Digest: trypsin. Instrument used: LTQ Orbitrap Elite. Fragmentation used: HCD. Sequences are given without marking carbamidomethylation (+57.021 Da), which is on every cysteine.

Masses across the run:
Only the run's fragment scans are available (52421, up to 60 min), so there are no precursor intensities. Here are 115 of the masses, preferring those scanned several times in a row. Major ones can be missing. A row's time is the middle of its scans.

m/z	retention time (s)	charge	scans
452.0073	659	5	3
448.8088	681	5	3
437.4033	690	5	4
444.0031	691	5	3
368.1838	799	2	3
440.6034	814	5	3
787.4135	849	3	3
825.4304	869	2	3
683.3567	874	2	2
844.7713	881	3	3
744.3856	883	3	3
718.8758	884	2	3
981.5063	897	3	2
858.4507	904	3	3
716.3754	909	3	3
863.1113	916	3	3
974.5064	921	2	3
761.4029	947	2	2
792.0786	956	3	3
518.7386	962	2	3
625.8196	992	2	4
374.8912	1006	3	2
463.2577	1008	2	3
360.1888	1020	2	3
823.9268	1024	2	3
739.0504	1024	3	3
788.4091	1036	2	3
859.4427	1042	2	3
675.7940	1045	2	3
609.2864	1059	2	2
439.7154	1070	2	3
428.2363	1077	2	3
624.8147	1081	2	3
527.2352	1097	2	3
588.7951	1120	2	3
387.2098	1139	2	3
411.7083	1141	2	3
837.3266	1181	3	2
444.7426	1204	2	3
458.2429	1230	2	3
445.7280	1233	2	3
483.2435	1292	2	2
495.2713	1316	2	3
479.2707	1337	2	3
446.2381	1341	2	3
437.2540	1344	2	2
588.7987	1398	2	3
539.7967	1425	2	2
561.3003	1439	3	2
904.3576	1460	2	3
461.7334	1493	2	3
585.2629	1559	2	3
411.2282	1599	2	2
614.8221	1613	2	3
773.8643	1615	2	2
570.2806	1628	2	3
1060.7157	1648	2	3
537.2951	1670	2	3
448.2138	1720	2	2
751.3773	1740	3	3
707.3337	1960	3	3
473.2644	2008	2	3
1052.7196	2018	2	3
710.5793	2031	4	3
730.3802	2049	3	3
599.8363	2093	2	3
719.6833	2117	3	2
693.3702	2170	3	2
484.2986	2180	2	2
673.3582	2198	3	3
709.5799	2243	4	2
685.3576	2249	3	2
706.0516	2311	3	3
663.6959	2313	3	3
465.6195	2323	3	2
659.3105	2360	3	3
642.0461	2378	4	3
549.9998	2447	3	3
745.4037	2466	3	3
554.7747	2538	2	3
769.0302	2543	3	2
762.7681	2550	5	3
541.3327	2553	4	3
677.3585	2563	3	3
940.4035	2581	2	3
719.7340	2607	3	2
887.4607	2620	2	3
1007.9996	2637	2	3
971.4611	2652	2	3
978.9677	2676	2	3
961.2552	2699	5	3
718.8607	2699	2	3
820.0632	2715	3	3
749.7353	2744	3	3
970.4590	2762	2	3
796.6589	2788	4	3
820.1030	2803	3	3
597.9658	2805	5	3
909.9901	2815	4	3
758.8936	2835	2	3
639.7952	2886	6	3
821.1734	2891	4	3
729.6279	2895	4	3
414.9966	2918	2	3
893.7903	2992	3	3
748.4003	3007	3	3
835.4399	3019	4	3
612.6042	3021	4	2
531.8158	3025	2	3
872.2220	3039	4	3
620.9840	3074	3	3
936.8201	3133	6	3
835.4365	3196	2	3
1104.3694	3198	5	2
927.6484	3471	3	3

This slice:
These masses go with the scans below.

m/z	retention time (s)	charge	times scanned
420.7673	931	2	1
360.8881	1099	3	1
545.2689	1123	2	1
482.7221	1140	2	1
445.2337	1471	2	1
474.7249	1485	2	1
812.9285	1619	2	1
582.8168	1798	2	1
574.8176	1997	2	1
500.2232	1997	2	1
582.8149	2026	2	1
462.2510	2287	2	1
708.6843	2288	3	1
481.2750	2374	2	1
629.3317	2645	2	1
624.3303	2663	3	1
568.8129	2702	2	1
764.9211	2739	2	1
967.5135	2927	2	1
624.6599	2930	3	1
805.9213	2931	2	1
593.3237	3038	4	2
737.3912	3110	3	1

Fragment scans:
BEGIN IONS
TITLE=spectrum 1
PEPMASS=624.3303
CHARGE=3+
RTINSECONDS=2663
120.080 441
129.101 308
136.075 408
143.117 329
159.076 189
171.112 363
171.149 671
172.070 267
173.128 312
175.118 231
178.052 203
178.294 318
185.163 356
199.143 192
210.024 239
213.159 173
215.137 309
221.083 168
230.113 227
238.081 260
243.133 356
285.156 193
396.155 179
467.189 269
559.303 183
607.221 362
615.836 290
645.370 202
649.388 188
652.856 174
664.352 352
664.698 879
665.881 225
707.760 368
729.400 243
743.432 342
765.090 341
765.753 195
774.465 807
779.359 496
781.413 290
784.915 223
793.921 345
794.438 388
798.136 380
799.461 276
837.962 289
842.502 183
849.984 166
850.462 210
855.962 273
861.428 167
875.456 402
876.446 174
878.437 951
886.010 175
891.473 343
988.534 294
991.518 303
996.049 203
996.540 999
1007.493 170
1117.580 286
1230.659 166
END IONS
Fragment ions:
175.118  y1
875.456  y7
988.534  y8
1117.580  y9
1230.659  y10
615.836  y10++
729.400  y12++
793.921  y13++
850.462  y14++
172.070  b2
285.156  b3
996.540  b9
784.915  y13-H2O++
Sequences that fit:
  NGIEQVLEISLNEKER, probability 99%

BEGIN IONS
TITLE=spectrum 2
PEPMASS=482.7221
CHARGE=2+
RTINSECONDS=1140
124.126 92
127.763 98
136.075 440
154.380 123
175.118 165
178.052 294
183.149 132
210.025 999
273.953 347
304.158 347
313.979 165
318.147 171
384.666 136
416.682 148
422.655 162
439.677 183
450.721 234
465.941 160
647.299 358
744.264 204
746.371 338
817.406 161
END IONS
Fragment ions:
175.118  y1
647.299  y5
746.371  y6
817.406  y7
318.147  b3
Sequences that fit:
  M(ox)AVELDDR, probability 98%

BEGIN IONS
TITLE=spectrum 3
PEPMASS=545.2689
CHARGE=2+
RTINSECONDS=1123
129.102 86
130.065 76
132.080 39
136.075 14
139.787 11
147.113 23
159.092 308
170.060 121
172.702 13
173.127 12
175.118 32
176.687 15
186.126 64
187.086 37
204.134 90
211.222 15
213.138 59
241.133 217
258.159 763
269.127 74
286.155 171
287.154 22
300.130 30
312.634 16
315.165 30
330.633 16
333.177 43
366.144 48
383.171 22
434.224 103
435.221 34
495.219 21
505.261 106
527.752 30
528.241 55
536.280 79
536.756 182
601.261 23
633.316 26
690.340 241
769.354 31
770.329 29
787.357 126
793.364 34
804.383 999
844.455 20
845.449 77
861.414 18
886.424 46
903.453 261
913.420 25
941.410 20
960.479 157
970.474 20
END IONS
Fragment ions:
147.113  y1
204.134  y2
333.177  y3
434.224  y4
505.261  y5
633.316  y6
690.340  y7
804.383  y8
903.453  y9
286.155  b2
129.102  y1-H2O
315.165  y3-H2O
787.357  y8-NH3
886.424  y9-NH3
383.171  b3-NH3
258.159  a2
536.756  precursor-NH3++
300.130  internal-NGQ
159.092  imm W
Sequences that fit:
  WVNGQATEGK, probability 99%

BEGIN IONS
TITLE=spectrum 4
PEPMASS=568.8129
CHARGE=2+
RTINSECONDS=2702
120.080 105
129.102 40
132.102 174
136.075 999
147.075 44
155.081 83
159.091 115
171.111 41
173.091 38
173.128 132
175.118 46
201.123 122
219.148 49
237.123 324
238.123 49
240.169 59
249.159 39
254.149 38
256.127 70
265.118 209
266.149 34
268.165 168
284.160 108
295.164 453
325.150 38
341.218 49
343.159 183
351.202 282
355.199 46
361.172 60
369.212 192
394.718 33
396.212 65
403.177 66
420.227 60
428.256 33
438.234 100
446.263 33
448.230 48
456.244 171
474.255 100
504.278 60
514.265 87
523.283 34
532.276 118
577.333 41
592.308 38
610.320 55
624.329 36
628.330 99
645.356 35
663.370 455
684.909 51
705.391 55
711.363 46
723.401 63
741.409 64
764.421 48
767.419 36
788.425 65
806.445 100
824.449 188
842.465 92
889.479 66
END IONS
Fragment ions:
132.102  y1
295.164  y2
396.212  y3
663.370  y6
764.421  y7
201.123  b2
474.255  b5
628.330  b7
741.409  b8
842.465  b9
645.356  y6-H2O
284.160  b3-H2O
355.199  b4-H2O
456.244  b5-H2O
610.320  b7-H2O
723.401  b8-H2O
824.449  b9-H2O
173.128  a2
446.263  a5
155.081  internal-PG
171.111  internal-GI
173.091  internal-TA
237.123  internal-TY-CO
256.127  internal-TPG
265.118  internal-TY
268.165  internal-PGI
361.172  internal-STAT
369.212  internal-TPGI
532.276  internal-PGITY
136.075  imm Y
Sequences that fit:
  ISTATPGITYL, probability 99%

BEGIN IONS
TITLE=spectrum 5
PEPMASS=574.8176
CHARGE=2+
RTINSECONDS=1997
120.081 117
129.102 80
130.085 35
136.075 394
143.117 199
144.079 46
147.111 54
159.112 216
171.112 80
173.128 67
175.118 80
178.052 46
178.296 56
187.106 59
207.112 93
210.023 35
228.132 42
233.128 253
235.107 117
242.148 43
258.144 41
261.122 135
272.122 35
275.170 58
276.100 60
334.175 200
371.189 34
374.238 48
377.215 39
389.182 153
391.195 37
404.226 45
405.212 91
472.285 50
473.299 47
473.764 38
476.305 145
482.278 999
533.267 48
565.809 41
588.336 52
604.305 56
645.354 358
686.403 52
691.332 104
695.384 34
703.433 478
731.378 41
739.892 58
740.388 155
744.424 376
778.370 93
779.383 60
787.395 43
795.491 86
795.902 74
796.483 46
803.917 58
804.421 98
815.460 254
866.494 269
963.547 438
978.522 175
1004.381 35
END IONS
Fragment ions:
147.111  y1
275.170  y2
374.238  y3
588.336  y5
645.354  y6
744.424  y7
815.460  y8
978.522  y9
171.112  b2
334.175  b3
405.212  b4
129.102  y1-H2O
130.085  y1-NH3
258.144  y2-NH3
143.117  a2
377.215  a4
565.809  precursor-H2O++
228.132  internal-AVG
272.122  internal-VGD
371.189  internal-VGDV
391.195  internal-YAVG
136.075  imm Y
Sequences that fit:
  GIYAVGDVVQK, probability 99%

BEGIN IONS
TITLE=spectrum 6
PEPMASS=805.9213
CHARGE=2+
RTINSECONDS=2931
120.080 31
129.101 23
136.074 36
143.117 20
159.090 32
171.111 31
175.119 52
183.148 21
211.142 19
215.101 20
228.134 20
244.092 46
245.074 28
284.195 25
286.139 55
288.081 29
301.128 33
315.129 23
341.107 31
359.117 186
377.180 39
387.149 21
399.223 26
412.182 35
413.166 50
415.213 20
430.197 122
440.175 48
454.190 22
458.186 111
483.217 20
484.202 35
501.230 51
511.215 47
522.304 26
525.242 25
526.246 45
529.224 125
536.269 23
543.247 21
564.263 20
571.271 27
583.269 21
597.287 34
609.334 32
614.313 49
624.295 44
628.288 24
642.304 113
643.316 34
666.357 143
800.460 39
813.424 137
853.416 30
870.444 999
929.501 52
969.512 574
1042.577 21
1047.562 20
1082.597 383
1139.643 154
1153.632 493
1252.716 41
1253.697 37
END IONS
Fragment ions:
175.119  y1
800.460  y7
929.501  y8
1042.577  y9
1139.643  y10
1253.697  y11
245.074  b2
454.190  b4-H2O
Sequences that fit:
  EDLNPIEEAIALQR, probability 90%

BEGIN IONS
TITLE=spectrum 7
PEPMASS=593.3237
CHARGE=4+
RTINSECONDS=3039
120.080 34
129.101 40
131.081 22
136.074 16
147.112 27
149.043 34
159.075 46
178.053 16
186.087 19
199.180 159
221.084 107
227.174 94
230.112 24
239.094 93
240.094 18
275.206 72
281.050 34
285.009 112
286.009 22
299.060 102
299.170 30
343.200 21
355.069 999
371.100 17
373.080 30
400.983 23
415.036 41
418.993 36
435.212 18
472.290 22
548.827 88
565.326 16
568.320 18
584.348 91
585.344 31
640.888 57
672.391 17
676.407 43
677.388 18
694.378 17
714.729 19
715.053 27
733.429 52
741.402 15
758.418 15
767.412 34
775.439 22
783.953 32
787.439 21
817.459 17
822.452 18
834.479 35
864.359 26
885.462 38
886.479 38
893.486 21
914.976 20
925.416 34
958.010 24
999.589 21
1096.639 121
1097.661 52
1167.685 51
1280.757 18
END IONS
Fragment ions:
147.112  y1
275.206  y2
787.439  y6
999.589  y8
1096.639  y9
548.827  y9++
1167.685  y10
584.348  y10++
1280.757  y11
640.888  y11++
676.407  y12++
733.429  y13++
783.953  y14++
834.479  y15++
958.010  y17++
227.174  b2
129.101  y1-H2O
775.439  y14-NH3++
199.180  a2
230.112  internal-SAA
299.170  internal-NAL
120.080  imm F
Sequences that fit:
  ILSAASCTTNALAPLVHFLDKK, probability 99%

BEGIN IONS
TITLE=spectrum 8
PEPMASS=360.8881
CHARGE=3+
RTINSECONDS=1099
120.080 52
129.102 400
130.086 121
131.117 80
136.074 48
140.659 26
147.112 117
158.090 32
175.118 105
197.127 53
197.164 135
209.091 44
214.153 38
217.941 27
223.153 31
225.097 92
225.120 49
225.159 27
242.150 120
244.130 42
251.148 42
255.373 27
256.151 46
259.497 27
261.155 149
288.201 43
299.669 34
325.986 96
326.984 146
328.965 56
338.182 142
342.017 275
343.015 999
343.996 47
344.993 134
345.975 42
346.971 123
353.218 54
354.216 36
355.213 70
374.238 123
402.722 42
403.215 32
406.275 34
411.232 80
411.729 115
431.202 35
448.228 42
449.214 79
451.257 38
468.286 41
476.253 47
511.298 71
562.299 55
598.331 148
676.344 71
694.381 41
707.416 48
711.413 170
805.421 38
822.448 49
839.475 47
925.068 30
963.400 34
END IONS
Fragment ions:
147.112  y1
261.155  y2
374.238  y3
511.298  y4
256.151  y4++
598.331  y5
299.669  y5++
711.413  y6
839.475  y7
707.416  b6
354.216  b6++
129.102  y1-H2O
130.086  y1-NH3
244.130  y2-NH3
694.381  y6-NH3
822.448  y7-NH3
411.232  y7-H2O++
411.729  y7-NH3++
225.159  b2-NH3
353.218  b3-NH3
355.213  precursor-NH3+++
338.182  internal-LSH
Sequences that fit:
  KIQLSHLNK, probability 99%

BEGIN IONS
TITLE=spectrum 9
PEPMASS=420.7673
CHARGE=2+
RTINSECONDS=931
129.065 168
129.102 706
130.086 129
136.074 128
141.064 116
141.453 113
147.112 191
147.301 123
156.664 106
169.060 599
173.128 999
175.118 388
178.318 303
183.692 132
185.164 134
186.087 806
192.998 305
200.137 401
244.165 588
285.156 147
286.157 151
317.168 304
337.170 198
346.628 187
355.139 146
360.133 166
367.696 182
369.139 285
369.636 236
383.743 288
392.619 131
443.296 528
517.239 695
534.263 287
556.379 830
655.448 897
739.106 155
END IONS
Fragment ions:
147.112  y1
244.165  y2
443.296  y4
556.379  y5
655.448  y6
186.087  b2
285.156  b3
129.102  y1-H2O
130.086  y1-NH3
383.743  y7-NH3++
169.060  b2-NH3
200.137  internal-AK
Sequences that fit:
  GQVIAKPK, probability 99%

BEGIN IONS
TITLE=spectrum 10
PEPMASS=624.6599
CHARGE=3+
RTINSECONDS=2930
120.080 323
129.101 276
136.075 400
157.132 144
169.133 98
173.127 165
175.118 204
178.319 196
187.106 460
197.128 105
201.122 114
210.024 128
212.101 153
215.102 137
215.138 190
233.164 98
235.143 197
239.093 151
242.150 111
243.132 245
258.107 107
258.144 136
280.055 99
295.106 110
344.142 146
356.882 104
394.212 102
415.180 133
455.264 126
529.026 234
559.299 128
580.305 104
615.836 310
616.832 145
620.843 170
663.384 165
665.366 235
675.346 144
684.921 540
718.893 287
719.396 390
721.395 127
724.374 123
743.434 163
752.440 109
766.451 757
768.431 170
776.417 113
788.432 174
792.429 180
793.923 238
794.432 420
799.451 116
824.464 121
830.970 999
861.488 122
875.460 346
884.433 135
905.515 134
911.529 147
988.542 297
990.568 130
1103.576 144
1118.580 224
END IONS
Compared with scan 1, this peptide measures about 0.99 Da heavier. Recurring here: that scan's y1, y7, y8, y10++ and y13++.
Fragment ions:
175.118  y1
675.346  y5
788.432  y6
875.460  y7
988.542  y8
559.299  y9++
615.836  y10++
665.366  y11++
793.923  y13++
415.180  b4
884.433  b8
258.144  a3
Sequences that fit:
  N(deam)GIEQVLEISLNEKER, probability 90%

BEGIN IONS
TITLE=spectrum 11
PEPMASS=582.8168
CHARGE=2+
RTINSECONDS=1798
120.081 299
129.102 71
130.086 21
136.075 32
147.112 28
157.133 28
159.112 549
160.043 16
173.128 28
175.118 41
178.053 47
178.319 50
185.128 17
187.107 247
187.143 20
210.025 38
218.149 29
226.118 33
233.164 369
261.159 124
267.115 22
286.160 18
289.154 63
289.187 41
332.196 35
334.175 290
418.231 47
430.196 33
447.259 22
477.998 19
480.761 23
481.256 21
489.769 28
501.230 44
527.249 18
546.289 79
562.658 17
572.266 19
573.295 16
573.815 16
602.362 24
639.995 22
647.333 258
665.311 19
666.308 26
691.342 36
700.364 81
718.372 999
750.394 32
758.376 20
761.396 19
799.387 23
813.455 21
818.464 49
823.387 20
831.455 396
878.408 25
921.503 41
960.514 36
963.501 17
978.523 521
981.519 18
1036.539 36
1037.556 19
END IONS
Fragment ions:
147.112  y1
218.149  y2
289.187  y3
418.231  y4
546.289  y5
647.333  y6
718.372  y7
831.455  y8
978.523  y9
489.769  y9++
187.107  b2
334.175  b3
447.259  b4
129.102  y1-H2O
130.086  y1-NH3
700.364  y7-H2O
960.514  y9-H2O
480.761  y9-H2O++
481.256  y9-NH3++
159.112  a2
573.815  precursor-H2O++
157.133  internal-IA-CO
185.128  internal-IA
233.164  internal-FI-CO
261.159  internal-FI
332.196  internal-FIA
120.081  imm F
Sequences that fit:
  SVFIATQEAAK, probability 99%

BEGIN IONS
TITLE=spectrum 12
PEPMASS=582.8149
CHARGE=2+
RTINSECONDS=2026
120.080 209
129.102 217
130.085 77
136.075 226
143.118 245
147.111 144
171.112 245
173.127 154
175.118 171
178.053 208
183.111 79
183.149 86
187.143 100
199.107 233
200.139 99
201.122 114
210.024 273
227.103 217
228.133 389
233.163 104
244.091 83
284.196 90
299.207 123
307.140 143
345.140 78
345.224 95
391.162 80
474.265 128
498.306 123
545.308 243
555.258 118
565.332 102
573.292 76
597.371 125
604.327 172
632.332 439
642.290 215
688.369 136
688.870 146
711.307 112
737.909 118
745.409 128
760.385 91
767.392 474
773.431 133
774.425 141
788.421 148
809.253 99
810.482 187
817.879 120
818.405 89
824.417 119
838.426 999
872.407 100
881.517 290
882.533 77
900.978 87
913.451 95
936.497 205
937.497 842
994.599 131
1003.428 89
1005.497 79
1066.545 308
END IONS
Fragment ions:
147.111  y1
604.327  y5
767.392  y6
838.426  y7
937.497  y8
228.133  b3
129.102  y1-H2O
130.085  y1-NH3
200.139  a3
284.196  internal-LVA
345.140  internal-TNE
136.075  imm Y
Sequences that fit:
  GGLVAYTNEIK, probability 99%

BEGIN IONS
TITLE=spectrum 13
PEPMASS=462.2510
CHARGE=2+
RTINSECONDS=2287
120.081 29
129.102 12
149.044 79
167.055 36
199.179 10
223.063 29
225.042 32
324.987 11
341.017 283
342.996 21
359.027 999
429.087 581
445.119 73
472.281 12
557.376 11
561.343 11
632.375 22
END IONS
Fragment ions:
561.343  y5
632.375  y6
129.102  y1-H2O
120.081  imm F
Sequences that fit:
  SGFAFIGPK, probability 90%

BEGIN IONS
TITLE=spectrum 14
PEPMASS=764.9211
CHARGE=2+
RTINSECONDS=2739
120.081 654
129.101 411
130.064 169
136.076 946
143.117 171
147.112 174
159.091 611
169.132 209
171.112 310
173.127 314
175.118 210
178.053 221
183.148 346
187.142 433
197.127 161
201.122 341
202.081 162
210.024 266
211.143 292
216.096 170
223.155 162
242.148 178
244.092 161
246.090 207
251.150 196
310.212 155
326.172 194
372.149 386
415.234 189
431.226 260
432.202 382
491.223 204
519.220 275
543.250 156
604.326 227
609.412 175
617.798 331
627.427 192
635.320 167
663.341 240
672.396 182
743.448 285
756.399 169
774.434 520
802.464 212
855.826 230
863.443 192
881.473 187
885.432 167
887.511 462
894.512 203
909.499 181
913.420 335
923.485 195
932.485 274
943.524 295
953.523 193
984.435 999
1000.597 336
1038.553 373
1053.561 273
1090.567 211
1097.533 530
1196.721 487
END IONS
Fragment ions:
147.112  y1
604.326  y6
774.434  y8
887.511  y9
1000.597  y10
1196.721  y12
246.090  b2
129.101  y1-H2O
756.399  precursor-NH3++
Sequences that fit:
  MNSPVILGISEGALK, probability 90%

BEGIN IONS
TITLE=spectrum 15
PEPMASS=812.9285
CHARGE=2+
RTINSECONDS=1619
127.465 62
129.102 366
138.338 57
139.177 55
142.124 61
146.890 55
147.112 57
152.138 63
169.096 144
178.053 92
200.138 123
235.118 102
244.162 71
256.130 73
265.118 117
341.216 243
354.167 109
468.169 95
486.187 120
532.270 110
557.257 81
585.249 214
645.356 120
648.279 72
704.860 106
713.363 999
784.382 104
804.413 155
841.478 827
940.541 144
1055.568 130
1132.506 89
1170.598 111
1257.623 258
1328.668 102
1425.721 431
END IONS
Fragment ions:
147.112  y1
532.270  y4
645.356  y5
841.478  y7
940.541  y8
1055.568  y9
1170.598  y10
1257.623  y11
1328.668  y12
1425.721  y13
713.363  y13++
200.138  b2
784.382  b8
129.102  y1-H2O
804.413  precursor-NH3++
169.096  internal-PA
256.130  internal-PAS
341.216  internal-VLQ
585.249  internal-PASDDV
Sequences that fit:
  AKPASDDVPVLQEQK, probability 99%

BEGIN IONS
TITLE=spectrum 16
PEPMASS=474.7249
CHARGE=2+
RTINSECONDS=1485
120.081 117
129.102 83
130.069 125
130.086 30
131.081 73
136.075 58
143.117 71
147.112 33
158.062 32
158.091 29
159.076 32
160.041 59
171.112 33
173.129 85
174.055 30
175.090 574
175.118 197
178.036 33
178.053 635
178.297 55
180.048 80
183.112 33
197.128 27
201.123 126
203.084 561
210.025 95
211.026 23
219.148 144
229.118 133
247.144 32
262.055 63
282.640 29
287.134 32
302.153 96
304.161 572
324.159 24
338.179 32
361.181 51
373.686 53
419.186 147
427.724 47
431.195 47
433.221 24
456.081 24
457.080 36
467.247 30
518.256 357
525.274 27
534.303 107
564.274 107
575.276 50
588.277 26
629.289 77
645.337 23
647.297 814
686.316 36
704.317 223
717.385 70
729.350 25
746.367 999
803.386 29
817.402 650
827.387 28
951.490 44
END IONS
Against scan 2, this peptide measures about 15.99 Da lighter. Recurring here: scan 2's y1, y5, y6 and y7. Shifted by that mass: that scan's b3 to 302.153.
Fragment ions:
175.118  y1
518.256  y4
647.297  y5
746.367  y6
373.686  y6++
817.402  y7
203.084  b2
302.153  b3
431.195  b4
158.091  y1-NH3
629.289  y5-H2O
175.090  a2
143.117  internal-AV-CO
171.112  internal-AV
201.123  internal-VE-CO
229.118  internal-VE
Sequences that fit:
  MAVELDDR, probability 99%

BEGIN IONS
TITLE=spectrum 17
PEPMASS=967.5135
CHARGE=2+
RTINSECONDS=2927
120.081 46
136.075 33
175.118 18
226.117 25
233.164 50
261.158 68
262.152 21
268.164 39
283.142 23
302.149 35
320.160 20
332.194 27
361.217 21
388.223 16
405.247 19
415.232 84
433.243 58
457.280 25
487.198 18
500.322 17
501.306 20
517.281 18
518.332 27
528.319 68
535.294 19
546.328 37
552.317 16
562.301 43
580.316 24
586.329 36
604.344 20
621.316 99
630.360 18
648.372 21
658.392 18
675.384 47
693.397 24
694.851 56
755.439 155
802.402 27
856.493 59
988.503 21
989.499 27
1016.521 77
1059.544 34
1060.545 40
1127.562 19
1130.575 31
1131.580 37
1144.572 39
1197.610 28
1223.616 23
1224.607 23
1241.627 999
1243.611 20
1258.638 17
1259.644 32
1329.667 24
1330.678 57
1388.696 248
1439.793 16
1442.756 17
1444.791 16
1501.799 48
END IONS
Fragment ions:
175.118  y1
262.152  y2
361.217  y3
658.392  y6
755.439  y7
856.493  y8
1016.521  y9
1144.572  y10
1241.627  y11
621.316  y11++
1388.696  y12
694.851  y12++
1501.799  y13
261.158  b2
332.194  b3
433.243  b4
546.328  b5
693.397  b6
1127.562  y10-NH3
1223.616  y11-H2O
1224.607  y11-NH3
415.232  b4-H2O
528.319  b5-H2O
675.384  b6-H2O
1060.545  b9-H2O
1258.638  b11-H2O
233.164  a2
405.247  a4
518.332  a5
226.117  internal-PQ
302.149  internal-FAT-H2O
320.160  internal-FAT
487.198  internal-PQCT
120.081  imm F
Sequences that fit:
  LFATLFPQCTPPTVVSR, probability 99%

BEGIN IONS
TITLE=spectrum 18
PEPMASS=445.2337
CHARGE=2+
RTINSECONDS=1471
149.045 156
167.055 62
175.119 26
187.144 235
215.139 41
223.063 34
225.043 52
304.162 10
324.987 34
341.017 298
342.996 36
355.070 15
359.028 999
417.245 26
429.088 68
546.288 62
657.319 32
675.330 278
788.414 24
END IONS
Fragment ions:
175.119  y1
304.162  y2
417.245  y3
546.288  y4
675.330  y5
788.414  y6
215.139  b2
657.319  y5-H2O
187.144  a2
Sequences that fit:
  TLEEIER, probability 99%

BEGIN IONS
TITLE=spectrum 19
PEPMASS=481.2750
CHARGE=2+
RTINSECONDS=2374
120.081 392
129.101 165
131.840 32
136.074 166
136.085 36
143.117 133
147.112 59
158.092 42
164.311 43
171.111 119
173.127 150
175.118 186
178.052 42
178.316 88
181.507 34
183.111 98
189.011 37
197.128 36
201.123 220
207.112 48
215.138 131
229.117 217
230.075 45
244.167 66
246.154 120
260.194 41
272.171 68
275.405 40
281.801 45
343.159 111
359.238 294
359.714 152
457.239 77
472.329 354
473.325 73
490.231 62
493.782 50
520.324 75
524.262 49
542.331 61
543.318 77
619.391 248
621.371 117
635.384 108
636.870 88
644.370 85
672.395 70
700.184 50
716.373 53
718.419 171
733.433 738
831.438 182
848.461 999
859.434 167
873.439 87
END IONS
Fragment ions:
175.118  y1
246.154  y2
359.238  y3
472.329  y4
619.391  y5
733.433  y6
848.461  y7
229.117  b2
343.159  b3
490.231  b4
158.092  y1-NH3
831.438  y7-NH3
201.123  a2
230.075  internal-DN
120.081  imm F
Sequences that fit:
  IDNFLLAR, probability 99%

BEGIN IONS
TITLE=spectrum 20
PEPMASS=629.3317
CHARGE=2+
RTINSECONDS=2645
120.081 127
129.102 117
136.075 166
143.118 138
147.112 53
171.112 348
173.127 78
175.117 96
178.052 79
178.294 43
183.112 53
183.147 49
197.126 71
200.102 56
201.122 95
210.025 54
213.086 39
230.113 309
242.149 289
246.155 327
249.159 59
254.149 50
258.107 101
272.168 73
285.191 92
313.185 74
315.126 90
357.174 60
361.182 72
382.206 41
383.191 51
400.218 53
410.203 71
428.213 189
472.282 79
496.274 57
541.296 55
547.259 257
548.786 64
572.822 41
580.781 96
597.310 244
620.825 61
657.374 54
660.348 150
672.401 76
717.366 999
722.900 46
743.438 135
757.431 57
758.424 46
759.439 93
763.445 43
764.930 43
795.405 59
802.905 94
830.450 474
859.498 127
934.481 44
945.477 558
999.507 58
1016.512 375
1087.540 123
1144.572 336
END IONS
Fragment ions:
175.117  y1
246.155  y2
361.182  y3
547.259  y4
660.348  y5
717.366  y6
830.450  y7
945.477  y8
1016.512  y9
1087.540  y10
1144.572  y11
171.112  b2
242.149  b3
313.185  b4
428.213  b5
541.296  b6
410.203  b5-H2O
143.118  a2
285.191  a4
400.218  a5
200.102  internal-GAA
258.107  internal-AAD
315.126  internal-GAAD
357.174  internal-ADLG
Sequences that fit:
  LGAADLGIWDAR, probability 99%

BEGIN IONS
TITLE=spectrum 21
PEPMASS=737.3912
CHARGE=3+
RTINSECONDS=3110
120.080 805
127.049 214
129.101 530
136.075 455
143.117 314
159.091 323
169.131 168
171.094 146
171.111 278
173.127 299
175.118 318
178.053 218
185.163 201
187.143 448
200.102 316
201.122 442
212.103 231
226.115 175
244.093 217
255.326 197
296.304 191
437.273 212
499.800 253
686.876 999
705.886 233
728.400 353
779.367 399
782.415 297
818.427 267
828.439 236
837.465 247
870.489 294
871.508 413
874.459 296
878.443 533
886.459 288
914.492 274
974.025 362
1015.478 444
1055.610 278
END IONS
Fragment ions: nothing assigned
Sequences that fit: none found

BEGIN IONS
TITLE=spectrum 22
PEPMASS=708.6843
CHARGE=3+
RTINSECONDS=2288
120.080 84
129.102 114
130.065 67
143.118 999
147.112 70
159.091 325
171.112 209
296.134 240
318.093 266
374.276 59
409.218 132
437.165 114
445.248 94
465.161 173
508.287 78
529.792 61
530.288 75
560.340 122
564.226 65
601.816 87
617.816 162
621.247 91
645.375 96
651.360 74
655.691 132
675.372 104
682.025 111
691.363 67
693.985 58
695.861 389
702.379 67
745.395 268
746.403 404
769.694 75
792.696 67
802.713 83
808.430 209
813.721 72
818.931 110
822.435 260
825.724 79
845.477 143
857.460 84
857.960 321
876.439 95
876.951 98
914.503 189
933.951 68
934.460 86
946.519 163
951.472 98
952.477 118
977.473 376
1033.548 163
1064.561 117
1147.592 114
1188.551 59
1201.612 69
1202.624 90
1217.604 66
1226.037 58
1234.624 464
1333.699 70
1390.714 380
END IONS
Fragment ions:
147.112  y1
374.276  y3
560.340  y5
675.372  y6
746.403  y7
845.477  y8
946.519  y9
1033.548  y10
1147.592  y11
1234.624  y12
617.816  y12++
1333.699  y13
1390.714  y14
695.861  y14++
745.395  y15++
818.931  y16++
876.439  y17++
933.951  y18++
171.112  b2
129.102  y1-H2O
1217.604  y12-NH3
143.118  a2
318.093  internal-SDD
465.161  internal-SDDF
120.080  imm F
934.460  y18++ iso1
Sequences that fit:
  GISDDFVGVSNSTVADADKVK, probability 99%

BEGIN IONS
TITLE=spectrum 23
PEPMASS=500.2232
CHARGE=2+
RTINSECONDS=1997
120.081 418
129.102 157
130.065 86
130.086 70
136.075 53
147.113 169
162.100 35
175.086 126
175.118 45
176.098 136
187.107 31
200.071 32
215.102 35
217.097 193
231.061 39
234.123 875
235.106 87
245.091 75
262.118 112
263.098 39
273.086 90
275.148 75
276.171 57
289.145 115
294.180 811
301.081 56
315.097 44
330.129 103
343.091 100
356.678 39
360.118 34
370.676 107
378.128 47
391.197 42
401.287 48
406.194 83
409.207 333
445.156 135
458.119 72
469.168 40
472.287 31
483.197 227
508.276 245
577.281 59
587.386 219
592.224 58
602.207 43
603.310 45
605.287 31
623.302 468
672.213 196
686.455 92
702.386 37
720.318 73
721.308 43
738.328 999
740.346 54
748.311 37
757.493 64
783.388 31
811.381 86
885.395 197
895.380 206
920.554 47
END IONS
Fragment ions:
147.113  y1
294.180  y2
409.207  y3
508.276  y4
623.302  y5
738.328  y6
885.395  y7
262.118  b2
129.102  y1-H2O
130.086  y1-NH3
276.171  y2-H2O
391.197  y3-H2O
605.287  y5-H2O
720.318  y6-H2O
721.308  y6-NH3
245.091  b2-NH3
360.118  b3-NH3
234.123  a2
187.107  internal-DV-CO
215.102  internal-DV
231.061  internal-DD
330.129  internal-DDV
378.128  internal-FDD
445.156  internal-DDVD
120.081  imm F
Sequences that fit:
  NFDDVDFK, probability 99%

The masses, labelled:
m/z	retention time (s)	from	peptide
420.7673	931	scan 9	GQVIAKPK
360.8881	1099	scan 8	KIQLSHLNK
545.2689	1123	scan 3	WVNGQATEGK
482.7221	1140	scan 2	M(ox)AVELDDR
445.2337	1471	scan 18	TLEEIER
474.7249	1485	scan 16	MAVELDDR
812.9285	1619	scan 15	AKPASDDVPVLQEQK
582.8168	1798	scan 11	SVFIATQEAAK
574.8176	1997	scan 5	GIYAVGDVVQK
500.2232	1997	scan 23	NFDDVDFK
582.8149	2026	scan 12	GGLVAYTNEIK
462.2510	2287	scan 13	SGFAFIGPK
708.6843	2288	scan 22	GISDDFVGVSNSTVADADKVK
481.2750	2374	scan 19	IDNFLLAR
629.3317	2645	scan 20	LGAADLGIWDAR
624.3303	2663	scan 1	NGIEQVLEISLNEKER
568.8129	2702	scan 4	ISTATPGITYL
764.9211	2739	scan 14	MNSPVILGISEGALK
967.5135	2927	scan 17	LFATLFPQCTPPTVVSR
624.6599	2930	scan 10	N(deam)GIEQVLEISLNEKER
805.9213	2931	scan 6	EDLNPIEEAIALQR
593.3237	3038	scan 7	ILSAASCTTNALAPLVHFLDKK
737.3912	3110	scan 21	no label